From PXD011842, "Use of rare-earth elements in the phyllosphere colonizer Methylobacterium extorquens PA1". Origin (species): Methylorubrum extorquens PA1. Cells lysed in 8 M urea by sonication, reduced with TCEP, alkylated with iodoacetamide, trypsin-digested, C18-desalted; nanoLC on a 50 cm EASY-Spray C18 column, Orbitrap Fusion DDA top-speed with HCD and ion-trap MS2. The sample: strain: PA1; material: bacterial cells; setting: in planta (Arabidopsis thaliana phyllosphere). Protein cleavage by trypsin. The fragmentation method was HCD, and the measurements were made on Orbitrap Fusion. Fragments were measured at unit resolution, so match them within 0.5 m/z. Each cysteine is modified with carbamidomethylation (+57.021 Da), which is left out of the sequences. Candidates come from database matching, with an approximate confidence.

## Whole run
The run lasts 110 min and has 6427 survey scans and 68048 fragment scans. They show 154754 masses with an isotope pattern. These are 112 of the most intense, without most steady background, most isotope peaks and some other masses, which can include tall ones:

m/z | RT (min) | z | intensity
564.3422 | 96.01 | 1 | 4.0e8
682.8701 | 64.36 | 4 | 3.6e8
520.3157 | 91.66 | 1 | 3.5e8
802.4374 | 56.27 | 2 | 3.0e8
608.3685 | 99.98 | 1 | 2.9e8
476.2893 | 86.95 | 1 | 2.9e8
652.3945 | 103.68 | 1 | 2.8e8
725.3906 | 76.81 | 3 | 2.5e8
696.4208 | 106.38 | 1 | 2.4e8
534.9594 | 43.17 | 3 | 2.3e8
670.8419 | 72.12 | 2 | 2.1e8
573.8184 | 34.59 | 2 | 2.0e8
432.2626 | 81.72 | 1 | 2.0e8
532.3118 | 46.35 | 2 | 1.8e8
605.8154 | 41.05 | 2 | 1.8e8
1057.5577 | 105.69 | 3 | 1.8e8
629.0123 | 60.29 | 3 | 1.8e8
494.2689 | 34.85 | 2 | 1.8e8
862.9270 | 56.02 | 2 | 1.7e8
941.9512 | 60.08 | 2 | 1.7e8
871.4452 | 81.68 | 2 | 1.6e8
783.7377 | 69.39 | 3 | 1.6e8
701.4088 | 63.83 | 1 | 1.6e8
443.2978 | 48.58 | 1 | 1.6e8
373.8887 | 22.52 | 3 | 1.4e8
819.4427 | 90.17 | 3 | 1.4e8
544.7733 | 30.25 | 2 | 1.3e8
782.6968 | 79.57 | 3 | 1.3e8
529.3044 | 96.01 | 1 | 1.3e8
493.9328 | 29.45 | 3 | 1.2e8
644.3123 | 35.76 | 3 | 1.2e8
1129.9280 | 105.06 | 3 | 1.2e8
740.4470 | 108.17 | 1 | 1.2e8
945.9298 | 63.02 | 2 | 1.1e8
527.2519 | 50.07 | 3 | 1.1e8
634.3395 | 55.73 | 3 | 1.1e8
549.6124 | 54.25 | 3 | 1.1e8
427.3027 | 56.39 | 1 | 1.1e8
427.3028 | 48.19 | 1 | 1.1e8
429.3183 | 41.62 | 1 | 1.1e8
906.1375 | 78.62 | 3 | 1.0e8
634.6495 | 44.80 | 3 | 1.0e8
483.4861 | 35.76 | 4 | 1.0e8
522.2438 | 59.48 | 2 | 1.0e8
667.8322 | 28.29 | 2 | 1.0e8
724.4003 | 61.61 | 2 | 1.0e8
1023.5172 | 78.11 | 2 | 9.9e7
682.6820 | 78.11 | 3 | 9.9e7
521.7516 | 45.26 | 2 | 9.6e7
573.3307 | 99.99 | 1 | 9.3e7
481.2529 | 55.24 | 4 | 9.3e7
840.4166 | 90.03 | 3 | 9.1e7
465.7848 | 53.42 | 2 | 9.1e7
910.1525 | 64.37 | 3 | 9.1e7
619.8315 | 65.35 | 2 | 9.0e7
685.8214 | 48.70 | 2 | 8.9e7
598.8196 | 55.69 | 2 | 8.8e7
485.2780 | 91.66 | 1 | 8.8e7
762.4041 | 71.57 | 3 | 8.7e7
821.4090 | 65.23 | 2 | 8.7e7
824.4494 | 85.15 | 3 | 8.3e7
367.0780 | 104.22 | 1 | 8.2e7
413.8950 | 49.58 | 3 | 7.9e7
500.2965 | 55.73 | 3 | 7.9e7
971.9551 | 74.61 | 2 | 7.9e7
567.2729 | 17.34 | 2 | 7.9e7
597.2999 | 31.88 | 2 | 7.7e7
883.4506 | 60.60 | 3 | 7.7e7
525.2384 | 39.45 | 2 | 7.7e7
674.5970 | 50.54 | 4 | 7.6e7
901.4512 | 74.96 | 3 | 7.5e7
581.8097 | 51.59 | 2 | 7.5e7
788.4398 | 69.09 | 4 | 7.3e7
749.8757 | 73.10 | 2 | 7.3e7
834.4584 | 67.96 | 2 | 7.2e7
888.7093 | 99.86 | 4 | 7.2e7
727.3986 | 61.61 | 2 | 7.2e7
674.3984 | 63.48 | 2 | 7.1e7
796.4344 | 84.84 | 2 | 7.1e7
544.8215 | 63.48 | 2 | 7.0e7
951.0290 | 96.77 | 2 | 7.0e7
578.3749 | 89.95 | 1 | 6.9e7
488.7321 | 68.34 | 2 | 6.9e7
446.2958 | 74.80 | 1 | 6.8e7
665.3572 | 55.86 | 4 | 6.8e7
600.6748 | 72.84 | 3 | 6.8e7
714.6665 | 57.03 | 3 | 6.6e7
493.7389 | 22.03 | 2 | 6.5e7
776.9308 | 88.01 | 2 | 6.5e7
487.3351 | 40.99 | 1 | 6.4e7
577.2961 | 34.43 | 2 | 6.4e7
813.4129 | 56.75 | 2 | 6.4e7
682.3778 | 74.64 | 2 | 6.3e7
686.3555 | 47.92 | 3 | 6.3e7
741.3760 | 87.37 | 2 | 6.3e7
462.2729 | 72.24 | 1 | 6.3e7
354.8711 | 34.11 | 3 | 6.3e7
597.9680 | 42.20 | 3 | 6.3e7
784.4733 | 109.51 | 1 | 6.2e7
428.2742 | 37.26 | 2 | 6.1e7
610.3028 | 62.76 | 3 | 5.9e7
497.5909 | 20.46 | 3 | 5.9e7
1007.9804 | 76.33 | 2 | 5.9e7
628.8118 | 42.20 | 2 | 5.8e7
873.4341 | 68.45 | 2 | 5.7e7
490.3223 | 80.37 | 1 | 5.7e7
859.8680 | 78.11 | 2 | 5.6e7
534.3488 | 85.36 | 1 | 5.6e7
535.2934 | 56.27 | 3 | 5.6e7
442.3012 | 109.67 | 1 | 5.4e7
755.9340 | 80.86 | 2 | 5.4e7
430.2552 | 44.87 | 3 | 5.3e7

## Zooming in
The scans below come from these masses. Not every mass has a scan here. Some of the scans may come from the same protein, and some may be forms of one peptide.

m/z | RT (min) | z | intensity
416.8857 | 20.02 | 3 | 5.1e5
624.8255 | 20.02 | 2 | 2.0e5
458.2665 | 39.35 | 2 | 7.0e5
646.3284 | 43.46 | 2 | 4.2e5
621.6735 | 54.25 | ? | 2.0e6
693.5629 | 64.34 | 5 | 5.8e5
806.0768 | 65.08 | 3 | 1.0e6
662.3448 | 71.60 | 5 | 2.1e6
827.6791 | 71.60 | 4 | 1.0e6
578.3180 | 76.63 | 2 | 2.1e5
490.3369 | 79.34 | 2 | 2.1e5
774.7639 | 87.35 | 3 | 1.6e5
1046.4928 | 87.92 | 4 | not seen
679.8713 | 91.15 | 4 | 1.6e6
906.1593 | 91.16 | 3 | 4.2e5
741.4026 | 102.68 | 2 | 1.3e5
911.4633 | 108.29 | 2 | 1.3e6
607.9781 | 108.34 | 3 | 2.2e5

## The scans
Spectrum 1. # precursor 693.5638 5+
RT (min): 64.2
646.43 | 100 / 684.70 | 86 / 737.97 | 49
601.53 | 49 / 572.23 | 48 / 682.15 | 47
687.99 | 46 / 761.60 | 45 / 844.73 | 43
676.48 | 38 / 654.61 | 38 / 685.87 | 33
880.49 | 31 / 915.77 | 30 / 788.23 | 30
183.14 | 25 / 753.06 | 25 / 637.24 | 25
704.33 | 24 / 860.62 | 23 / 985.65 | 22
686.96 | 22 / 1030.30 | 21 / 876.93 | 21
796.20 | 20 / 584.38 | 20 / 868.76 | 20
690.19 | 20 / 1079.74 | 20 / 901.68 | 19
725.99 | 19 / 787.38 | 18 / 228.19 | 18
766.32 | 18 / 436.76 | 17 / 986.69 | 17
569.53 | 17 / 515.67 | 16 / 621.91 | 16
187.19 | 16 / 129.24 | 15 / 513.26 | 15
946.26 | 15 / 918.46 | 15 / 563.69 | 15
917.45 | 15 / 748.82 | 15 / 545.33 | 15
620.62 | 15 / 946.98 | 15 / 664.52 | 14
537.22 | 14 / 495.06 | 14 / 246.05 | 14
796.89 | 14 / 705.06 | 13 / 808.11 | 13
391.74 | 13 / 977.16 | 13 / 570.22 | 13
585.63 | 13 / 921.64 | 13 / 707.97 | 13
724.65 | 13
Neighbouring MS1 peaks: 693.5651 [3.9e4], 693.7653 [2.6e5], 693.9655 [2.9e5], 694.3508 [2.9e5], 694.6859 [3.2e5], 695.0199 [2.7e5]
Likeliest peptide: RAGLADFETERDLVGGAAIDVHGKPLADETLAR, 0.99
Assignments: 246.05 y2; 704.33 y6; 985.65 y9; 654.61 y12++; 761.60 y14++; 917.45 y18++; 946.26 y19++; 228.19 b2; 584.38 b6; 860.62 b8; 737.97 b13++; 844.73 b16++; 915.77 b18++; 129.24 a1; 690.19 p-H2O^5; 986.69 y9 isotope

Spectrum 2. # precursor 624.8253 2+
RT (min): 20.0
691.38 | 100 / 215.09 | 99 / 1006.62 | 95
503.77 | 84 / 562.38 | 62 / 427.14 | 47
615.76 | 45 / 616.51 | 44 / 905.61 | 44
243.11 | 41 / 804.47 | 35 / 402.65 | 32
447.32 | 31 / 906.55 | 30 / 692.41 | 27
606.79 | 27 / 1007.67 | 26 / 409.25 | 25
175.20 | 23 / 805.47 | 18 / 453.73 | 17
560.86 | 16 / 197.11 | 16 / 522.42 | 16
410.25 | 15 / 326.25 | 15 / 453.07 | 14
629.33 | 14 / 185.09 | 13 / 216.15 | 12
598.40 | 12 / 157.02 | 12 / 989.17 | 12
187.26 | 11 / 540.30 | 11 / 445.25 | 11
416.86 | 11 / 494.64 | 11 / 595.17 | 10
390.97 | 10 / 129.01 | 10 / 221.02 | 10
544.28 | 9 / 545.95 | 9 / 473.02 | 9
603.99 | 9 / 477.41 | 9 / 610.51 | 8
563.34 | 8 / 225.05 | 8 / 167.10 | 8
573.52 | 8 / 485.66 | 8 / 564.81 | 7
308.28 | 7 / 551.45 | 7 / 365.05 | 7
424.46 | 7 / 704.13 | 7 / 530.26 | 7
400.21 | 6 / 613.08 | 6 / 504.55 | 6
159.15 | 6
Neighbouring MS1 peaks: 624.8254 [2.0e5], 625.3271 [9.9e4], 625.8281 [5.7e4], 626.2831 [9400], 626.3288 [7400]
Likeliest peptide: EITTLEDGSKR, 0.99
Assignments: 175.20 y1; 447.32 y4; 562.38 y5; 691.38 y6; 804.47 y7; 402.65 y7++; 905.61 y8; 1006.62 y9; 503.77 y9++; 243.11 b2; 445.25 b4; 551.45 y10-H2O++; 225.05 b2-H2O; 326.25 b3-H2O; 540.30 b5-H2O; 215.09 a2; 615.76 p-H2O++; 563.34 y5 isotope; 692.41 y6 isotope; 805.47 y7 isotope; 906.55 y8 isotope; 1007.67 y9 isotope

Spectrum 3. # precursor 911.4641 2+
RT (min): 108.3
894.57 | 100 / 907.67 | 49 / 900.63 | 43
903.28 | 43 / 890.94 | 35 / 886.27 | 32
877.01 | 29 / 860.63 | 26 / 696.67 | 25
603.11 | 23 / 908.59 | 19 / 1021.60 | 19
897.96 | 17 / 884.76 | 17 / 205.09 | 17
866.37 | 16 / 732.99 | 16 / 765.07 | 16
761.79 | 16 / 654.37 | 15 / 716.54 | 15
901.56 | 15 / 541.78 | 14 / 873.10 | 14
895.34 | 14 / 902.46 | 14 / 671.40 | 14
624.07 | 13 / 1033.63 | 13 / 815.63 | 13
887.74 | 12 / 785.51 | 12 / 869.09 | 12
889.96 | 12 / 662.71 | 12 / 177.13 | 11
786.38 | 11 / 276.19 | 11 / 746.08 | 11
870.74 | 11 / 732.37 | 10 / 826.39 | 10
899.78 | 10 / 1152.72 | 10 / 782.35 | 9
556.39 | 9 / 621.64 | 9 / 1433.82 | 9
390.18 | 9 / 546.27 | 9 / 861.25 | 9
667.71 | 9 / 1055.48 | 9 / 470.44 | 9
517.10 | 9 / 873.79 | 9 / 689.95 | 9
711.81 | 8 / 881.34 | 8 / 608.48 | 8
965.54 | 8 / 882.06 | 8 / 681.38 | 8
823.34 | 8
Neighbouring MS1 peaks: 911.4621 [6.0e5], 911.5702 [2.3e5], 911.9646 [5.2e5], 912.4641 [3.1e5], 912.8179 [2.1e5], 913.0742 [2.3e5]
Likeliest peptide: GFANPIAMIGSLAMCLR, 0.90
Assignments: 907.67 y8; 205.09 b2; 276.19 b3; 390.18 b4; 671.40 b7; 654.37 b7-NH3; 785.51 b8-NH3; 177.13 a2; 903.28 p-NH3++; 908.59 y8 isotope

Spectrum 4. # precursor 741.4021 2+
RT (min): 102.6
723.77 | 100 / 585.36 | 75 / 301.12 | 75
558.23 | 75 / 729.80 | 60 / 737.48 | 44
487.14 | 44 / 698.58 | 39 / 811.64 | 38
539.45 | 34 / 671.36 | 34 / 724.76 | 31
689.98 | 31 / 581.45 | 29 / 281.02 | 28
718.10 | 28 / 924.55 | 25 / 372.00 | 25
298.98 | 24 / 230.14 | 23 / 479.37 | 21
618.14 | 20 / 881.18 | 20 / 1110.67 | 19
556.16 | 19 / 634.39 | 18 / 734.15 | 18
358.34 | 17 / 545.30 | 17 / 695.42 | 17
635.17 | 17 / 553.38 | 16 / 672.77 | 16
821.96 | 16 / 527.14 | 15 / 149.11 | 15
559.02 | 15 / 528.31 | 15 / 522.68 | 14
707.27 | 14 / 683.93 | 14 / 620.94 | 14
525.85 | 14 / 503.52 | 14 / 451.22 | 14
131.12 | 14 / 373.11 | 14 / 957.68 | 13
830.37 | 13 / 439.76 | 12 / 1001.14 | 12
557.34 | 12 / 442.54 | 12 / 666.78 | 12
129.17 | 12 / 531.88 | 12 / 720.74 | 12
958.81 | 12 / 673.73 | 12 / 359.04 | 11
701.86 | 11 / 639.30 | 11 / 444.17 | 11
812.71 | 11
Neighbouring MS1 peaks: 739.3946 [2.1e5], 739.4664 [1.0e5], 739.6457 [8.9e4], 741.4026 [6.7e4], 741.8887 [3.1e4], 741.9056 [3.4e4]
Likeliest peptide: [+43.0058]-ADAADAILLGAVGGPK, 0.90
Assignments: 358.34 y4; 528.31 y6; 585.36 y7; 698.58 y8; 811.64 y9; 924.55 y10; 1110.67 y12; 230.14 b2; 487.14 b5; 558.23 b6; 671.36 b7; 129.17 y1-H2O; 301.12 b3 or y3; 812.71 y9 isotope

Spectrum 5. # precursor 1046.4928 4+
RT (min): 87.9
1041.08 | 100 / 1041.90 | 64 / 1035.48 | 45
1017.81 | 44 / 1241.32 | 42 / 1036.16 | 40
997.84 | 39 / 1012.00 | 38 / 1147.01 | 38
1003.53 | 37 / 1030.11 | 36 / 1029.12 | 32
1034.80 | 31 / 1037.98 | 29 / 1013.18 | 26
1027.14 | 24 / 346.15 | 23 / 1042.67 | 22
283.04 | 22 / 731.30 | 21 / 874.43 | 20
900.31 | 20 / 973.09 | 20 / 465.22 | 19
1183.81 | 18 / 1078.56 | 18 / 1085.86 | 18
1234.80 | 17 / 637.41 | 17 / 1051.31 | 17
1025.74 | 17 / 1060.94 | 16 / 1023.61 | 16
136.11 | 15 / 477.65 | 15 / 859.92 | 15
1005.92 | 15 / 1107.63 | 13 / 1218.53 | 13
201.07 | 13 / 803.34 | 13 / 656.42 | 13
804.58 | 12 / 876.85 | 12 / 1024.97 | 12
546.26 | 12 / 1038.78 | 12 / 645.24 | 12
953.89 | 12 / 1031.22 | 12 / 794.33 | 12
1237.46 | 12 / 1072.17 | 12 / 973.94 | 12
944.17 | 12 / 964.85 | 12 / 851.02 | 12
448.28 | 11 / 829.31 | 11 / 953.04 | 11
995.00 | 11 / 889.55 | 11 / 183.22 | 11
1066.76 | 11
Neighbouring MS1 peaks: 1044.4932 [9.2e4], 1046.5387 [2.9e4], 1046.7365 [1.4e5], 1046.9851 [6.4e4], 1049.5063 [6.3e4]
Likeliest peptide: unknown

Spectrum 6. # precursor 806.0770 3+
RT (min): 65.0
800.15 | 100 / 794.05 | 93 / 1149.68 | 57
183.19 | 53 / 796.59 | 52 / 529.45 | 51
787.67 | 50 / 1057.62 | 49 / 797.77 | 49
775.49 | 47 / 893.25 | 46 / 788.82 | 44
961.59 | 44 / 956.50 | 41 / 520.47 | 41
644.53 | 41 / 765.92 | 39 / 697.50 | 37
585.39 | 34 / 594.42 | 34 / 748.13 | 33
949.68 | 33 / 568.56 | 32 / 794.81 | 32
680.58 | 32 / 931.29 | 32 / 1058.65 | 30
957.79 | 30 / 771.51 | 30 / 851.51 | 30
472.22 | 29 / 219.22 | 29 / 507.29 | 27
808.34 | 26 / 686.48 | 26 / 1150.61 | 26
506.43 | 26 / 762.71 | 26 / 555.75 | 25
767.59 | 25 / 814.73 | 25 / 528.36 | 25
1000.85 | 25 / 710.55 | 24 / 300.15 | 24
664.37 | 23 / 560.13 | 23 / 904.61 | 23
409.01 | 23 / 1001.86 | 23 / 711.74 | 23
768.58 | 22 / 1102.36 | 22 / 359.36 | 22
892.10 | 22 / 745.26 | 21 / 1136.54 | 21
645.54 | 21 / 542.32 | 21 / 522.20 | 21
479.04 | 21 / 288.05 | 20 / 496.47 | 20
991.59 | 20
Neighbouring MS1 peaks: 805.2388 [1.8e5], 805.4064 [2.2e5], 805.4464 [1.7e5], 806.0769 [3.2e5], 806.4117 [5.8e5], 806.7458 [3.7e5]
Likeliest peptide: TRDIVGEGQTPISTGEMGDAILR, 0.99
Assignments: 644.53 y6; 775.49 y7; 904.61 y8; 961.59 y9; 1149.68 y11; 680.58 y13++; 585.39 b5; 771.51 b7; 956.50 b9; 479.04 b9++; 1057.62 b10; 529.45 b10++; 814.73 y16-H2O++; 800.15 p-H2O+++; 645.54 y6 isotope; 1058.65 b10 isotope; 1150.61 y11 isotope

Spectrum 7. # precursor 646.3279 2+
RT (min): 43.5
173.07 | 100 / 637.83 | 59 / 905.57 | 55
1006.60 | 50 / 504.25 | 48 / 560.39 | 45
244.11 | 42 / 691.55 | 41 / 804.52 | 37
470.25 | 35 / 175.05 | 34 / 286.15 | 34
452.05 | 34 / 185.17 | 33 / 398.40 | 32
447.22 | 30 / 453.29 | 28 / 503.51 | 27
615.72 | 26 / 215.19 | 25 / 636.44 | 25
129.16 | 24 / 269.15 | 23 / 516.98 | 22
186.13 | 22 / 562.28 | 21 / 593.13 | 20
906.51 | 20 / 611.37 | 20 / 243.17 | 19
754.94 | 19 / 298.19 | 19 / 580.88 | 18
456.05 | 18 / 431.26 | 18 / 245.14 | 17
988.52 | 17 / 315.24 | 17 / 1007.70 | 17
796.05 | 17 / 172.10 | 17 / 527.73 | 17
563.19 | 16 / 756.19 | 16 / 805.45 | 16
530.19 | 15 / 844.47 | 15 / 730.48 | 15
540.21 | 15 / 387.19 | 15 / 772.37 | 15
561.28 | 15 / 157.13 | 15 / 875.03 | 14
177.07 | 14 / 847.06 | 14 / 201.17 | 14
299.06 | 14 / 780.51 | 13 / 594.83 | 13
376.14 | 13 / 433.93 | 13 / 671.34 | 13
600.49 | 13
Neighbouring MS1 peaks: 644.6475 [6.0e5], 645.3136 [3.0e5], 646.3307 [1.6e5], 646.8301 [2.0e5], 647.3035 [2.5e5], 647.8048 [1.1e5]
Compared with scan 2, the neutral mass is about 43.01 Da heavier. Shared peaks include scan 2's y1, y4, y5, y6, y7, y8, y9 and y9++. Moved by the same mass: that scan's b2 to 286.15.
Likeliest peptide: [+43.0058]-EITTLEDGSKR, 0.85
Assignments: 175.05 y1; 447.22 y4; 562.28 y5; 691.55 y6; 804.52 y7; 905.57 y8; 1006.60 y9; 504.25 y9++; 560.39 y10++; 173.07 b1; 286.15 b2; 387.19 b3; 730.48 b6; 157.13 y1-H2O; 988.52 y9-H2O; 470.25 b4-H2O; 805.45 y7 isotope; 906.51 y8 isotope; 1007.70 y9 isotope

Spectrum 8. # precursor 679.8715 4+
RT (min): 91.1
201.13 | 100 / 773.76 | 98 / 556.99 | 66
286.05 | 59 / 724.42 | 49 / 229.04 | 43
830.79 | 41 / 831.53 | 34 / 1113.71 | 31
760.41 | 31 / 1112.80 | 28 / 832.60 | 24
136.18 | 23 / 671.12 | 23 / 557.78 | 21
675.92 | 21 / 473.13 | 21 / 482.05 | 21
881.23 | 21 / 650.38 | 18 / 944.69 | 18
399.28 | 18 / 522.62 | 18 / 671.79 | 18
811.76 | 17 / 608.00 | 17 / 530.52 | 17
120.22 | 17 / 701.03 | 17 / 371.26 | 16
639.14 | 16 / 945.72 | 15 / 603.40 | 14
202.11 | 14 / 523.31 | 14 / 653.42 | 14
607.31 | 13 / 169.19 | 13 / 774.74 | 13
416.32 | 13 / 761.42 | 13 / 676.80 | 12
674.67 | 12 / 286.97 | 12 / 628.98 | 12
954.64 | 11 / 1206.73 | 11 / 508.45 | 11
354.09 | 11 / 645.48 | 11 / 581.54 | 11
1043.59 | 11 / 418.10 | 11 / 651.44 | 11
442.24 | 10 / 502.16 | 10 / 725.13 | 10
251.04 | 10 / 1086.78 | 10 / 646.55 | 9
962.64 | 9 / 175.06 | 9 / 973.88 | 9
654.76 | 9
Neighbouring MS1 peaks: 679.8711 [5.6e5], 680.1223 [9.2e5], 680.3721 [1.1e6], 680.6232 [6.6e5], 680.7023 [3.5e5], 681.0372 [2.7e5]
Likeliest peptide: DLGLFANLRPAICYPALADASALKR, 0.99
Assignments: 175.06 y1; 416.32 y3; 645.48 y6; 760.41 y7; 831.53 y8; 944.69 y9; 473.13 y9++; 508.45 y10++; 1112.80 y11; 556.99 y11++; 701.03 y19+++; 724.42 y20+++; 773.76 y21+++; 229.04 b2; 286.05 b3; 399.28 b4; 201.13 a2; 120.22 immonium F; 136.18 immonium Y; 761.42 y7 isotope

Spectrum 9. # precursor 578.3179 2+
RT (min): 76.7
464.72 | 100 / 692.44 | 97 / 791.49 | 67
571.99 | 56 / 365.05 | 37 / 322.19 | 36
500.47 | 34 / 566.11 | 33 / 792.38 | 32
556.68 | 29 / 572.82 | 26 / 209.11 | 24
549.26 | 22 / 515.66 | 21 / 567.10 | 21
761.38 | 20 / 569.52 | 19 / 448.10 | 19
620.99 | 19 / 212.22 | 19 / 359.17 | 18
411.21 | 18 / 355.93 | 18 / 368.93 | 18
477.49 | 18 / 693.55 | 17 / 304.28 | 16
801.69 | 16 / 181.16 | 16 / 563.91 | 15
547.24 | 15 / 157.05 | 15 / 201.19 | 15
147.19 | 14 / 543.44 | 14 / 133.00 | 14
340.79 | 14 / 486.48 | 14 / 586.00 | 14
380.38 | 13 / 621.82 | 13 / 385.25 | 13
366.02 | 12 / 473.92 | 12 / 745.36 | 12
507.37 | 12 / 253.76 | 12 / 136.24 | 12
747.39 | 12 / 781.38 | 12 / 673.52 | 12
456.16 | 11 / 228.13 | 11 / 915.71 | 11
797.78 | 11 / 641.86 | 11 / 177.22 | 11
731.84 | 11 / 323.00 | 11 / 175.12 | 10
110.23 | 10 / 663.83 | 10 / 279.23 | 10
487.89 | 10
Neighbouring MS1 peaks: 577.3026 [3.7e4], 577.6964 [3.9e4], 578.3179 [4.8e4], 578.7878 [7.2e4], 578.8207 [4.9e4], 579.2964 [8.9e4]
Likeliest peptide: [+43.0058]-IAHVAFDLAR, 0.90
Assignments: 175.12 y1; 359.17 y3; 692.44 y6; 791.49 y7; 464.72 y8++; 500.47 y9++; 157.05 b1; 228.13 b2; 365.05 b3; 569.52 p-H2O++; 110.23 immonium H; 366.02 b3 isotope; 693.55 y6 isotope; 792.38 y7 isotope

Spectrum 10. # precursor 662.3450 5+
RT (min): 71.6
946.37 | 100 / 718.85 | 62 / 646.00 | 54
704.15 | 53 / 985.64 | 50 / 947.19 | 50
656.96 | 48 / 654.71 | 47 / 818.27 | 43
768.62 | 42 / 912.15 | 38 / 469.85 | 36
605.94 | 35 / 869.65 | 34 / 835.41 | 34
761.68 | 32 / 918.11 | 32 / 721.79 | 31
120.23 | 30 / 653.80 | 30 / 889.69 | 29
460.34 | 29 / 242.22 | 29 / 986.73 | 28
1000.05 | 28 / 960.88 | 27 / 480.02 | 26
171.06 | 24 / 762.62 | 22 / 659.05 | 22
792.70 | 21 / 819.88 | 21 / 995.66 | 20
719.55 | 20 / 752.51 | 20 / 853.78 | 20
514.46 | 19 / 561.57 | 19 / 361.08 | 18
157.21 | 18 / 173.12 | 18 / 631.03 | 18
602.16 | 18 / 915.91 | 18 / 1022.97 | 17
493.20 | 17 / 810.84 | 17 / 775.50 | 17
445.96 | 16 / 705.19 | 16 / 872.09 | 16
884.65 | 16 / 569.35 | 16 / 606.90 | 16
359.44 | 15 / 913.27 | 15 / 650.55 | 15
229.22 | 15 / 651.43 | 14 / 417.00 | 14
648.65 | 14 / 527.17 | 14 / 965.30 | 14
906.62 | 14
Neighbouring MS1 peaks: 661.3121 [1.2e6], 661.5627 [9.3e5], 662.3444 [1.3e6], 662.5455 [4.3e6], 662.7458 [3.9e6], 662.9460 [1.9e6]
Relative to scan 1, this peptide measures about 156.09 Da lighter. Shared peaks include that scan's y9, y12++, y14++ and y19++.
Likeliest peptide: AGLADFETERDLVGGAAIDVHGKPLADETLAR, 0.99
Assignments: 359.44 y3; 460.34 y4; 775.50 y7; 985.64 y9; 654.71 y12++; 761.68 y14++; 818.27 y15++; 853.78 y16++; 946.37 y19++; 995.66 y20++; 835.41 y24+++; 912.15 y26+++; 242.22 b3; 229.22 y2-NH3; 157.21 y1-H2O or b4++; 659.05 p-H2O^5; 120.23 immonium F; 986.73 y9 isotope

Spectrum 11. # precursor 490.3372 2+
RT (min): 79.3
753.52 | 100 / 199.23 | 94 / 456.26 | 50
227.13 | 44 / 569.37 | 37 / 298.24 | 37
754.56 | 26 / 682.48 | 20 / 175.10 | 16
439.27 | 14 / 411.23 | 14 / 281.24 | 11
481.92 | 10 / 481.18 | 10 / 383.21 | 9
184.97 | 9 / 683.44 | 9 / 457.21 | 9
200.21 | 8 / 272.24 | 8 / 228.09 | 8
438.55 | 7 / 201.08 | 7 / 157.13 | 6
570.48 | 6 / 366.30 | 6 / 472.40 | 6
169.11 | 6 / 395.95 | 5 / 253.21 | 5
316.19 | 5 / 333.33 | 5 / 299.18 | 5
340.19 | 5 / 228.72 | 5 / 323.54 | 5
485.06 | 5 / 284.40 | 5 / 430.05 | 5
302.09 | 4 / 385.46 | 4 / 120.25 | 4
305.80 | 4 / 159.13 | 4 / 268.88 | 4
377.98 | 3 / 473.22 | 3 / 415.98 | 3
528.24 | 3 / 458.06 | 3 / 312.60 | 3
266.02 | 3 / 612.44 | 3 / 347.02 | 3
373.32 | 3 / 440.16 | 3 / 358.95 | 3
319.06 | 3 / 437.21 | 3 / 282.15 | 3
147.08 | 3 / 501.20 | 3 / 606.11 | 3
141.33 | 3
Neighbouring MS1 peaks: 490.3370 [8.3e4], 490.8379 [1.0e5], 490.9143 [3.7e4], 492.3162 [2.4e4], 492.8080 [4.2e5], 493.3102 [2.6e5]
Likeliest peptide: LIALLPALR, 0.99
Assignments: 175.10 y1; 456.26 y4; 569.37 y5; 682.48 y6; 753.52 y7; 227.13 b2; 298.24 b3; 411.23 b4; 157.13 y1-H2O; 439.27 y4-NH3; 199.23 a2; 481.18 p-H2O++; 440.16 y4-NH3 isotope; 457.21 y4 isotope; 570.48 y5 isotope; 683.44 y6 isotope; 754.56 y7 isotope

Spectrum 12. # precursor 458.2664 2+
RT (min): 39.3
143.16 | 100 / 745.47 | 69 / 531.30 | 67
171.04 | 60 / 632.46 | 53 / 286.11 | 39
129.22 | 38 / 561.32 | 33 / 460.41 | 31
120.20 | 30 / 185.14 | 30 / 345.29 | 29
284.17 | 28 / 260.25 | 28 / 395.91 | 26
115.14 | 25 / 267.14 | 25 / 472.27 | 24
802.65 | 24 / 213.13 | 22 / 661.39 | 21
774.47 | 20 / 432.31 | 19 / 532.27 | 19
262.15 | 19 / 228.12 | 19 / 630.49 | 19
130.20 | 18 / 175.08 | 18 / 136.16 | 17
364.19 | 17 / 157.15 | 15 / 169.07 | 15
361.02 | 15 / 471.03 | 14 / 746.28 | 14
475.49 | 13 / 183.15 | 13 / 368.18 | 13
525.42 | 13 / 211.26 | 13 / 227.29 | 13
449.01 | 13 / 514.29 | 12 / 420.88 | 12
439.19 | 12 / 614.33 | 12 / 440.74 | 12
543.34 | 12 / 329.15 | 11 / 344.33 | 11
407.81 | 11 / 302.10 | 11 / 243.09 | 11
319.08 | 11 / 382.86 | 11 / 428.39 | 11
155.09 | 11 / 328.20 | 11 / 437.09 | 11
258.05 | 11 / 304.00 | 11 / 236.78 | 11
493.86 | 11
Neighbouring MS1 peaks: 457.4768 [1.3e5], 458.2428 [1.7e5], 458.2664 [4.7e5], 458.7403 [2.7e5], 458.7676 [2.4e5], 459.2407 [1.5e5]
Likeliest peptide: LGDVGIVSR, 0.95
Assignments: 175.08 y1; 262.15 y2; 531.30 y5; 630.49 y6; 745.47 y7; 171.04 b2; 286.11 b3; 514.29 y5-NH3; 143.16 a2; 258.05 a3; 532.27 y5 isotope; 746.28 y7 isotope

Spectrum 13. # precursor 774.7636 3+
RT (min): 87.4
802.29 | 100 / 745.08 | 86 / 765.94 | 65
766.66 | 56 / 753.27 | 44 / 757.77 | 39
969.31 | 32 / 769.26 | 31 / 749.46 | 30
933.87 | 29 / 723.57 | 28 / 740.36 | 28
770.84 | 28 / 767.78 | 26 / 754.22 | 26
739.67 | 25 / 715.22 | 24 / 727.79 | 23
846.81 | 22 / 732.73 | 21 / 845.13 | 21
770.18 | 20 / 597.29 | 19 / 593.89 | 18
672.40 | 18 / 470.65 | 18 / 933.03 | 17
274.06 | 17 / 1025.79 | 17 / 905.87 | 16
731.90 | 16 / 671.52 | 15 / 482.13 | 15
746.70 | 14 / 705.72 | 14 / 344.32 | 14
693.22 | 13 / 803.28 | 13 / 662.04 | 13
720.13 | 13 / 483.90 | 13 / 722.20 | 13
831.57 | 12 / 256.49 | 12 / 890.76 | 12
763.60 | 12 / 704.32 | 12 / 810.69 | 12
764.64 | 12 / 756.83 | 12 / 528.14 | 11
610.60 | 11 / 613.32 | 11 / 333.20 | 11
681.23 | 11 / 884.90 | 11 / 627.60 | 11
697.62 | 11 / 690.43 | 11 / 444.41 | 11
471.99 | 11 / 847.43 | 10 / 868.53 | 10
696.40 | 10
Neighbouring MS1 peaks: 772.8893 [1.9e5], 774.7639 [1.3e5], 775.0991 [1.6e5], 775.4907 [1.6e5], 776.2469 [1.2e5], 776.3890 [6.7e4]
Likeliest peptide: ANLNTPEKVSVGLTQAINPVTR, 0.40
Assignments: 740.36 b7; 868.53 b8

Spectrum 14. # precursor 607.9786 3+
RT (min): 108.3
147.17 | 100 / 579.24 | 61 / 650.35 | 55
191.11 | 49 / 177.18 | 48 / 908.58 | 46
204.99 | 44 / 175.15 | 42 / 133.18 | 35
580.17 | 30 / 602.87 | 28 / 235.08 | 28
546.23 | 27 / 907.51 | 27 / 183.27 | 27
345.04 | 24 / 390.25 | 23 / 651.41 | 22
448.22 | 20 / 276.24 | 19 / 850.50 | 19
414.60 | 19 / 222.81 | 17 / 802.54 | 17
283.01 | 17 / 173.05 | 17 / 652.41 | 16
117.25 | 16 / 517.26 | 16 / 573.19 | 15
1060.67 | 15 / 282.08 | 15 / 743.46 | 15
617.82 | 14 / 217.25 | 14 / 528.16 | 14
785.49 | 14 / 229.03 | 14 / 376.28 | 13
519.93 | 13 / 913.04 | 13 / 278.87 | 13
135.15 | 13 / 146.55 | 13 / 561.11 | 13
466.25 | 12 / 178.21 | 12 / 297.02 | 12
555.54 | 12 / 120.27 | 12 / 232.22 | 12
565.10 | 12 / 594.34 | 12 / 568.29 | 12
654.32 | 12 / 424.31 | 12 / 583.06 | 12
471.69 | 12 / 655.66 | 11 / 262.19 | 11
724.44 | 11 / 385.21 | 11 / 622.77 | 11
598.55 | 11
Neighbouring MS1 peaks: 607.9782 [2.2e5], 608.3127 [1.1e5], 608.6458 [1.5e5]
The same neutral mass as scan 3, in a different charge state and at about the same time. Recurring here: that scan's b3, b4 and y8.
Likeliest peptide: GFANPIAMIGSLAMCLR, 0.99
Assignments: 175.15 y1; 448.22 y3; 579.24 y4; 650.35 y5; 850.50 y7; 907.51 y8; 276.24 b3; 390.25 b4; 802.54 b8; 654.32 b7-NH3; 177.18 a2; 120.27 immonium F; 580.17 y4 isotope; 651.41 y5 isotope

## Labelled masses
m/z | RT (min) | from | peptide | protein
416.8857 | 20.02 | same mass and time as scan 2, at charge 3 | EITTLEDGSKR | leuB
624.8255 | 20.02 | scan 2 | EITTLEDGSKR | leuB
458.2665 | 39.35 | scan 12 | LGDVGIVSR | Outer membrane protein transport protein (A0AAX3WCI3)
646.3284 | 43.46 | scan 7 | [+43.0058]-EITTLEDGSKR | leuB
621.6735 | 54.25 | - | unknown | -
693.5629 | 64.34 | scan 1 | RAGLADFETERDLVGGAAIDVHGKPLADETLAR | leuB
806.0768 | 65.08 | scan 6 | TRDIVGEGQTPISTGEMGDAILR | leuB
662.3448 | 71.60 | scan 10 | AGLADFETERDLVGGAAIDVHGKPLADETLAR | leuB
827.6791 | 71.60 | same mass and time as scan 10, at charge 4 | AGLADFETERDLVGGAAIDVHGKPLADETLAR | leuB
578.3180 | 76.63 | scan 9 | [+43.0058]-IAHVAFDLAR | leuB
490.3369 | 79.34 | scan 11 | LIALLPALR | Putative diacylglycerol kinase (A0A2N9AUN2)
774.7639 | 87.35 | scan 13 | ANLNTPEKVSVGLTQAINPVTR (only a guess) | Outer membrane protein transport protein (A0AAX3WCI3), if the peptide is right
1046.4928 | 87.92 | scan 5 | unknown | -
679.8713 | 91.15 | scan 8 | DLGLFANLRPAICYPALADASALKR | leuB
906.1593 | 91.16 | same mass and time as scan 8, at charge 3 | DLGLFANLRPAICYPALADASALKR | leuB
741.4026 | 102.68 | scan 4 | [+43.0058]-ADAADAILLGAVGGPK | leuB
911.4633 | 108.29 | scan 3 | GFANPIAMIGSLAMCLR | leuB
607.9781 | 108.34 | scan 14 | GFANPIAMIGSLAMCLR | leuB

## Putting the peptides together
- Scans 1, 2, 3, 4, 6, 7, 8, 9, 10 and 14: 8 peptides of 3-isopropylmalate dehydrogenase (leuB, A0AAX3WA53, Methylorubrum extorquens). These scans cover residues 31-79, 99-123, 148-158, 173-182, 298-314 and 340-362 of its 369 residues.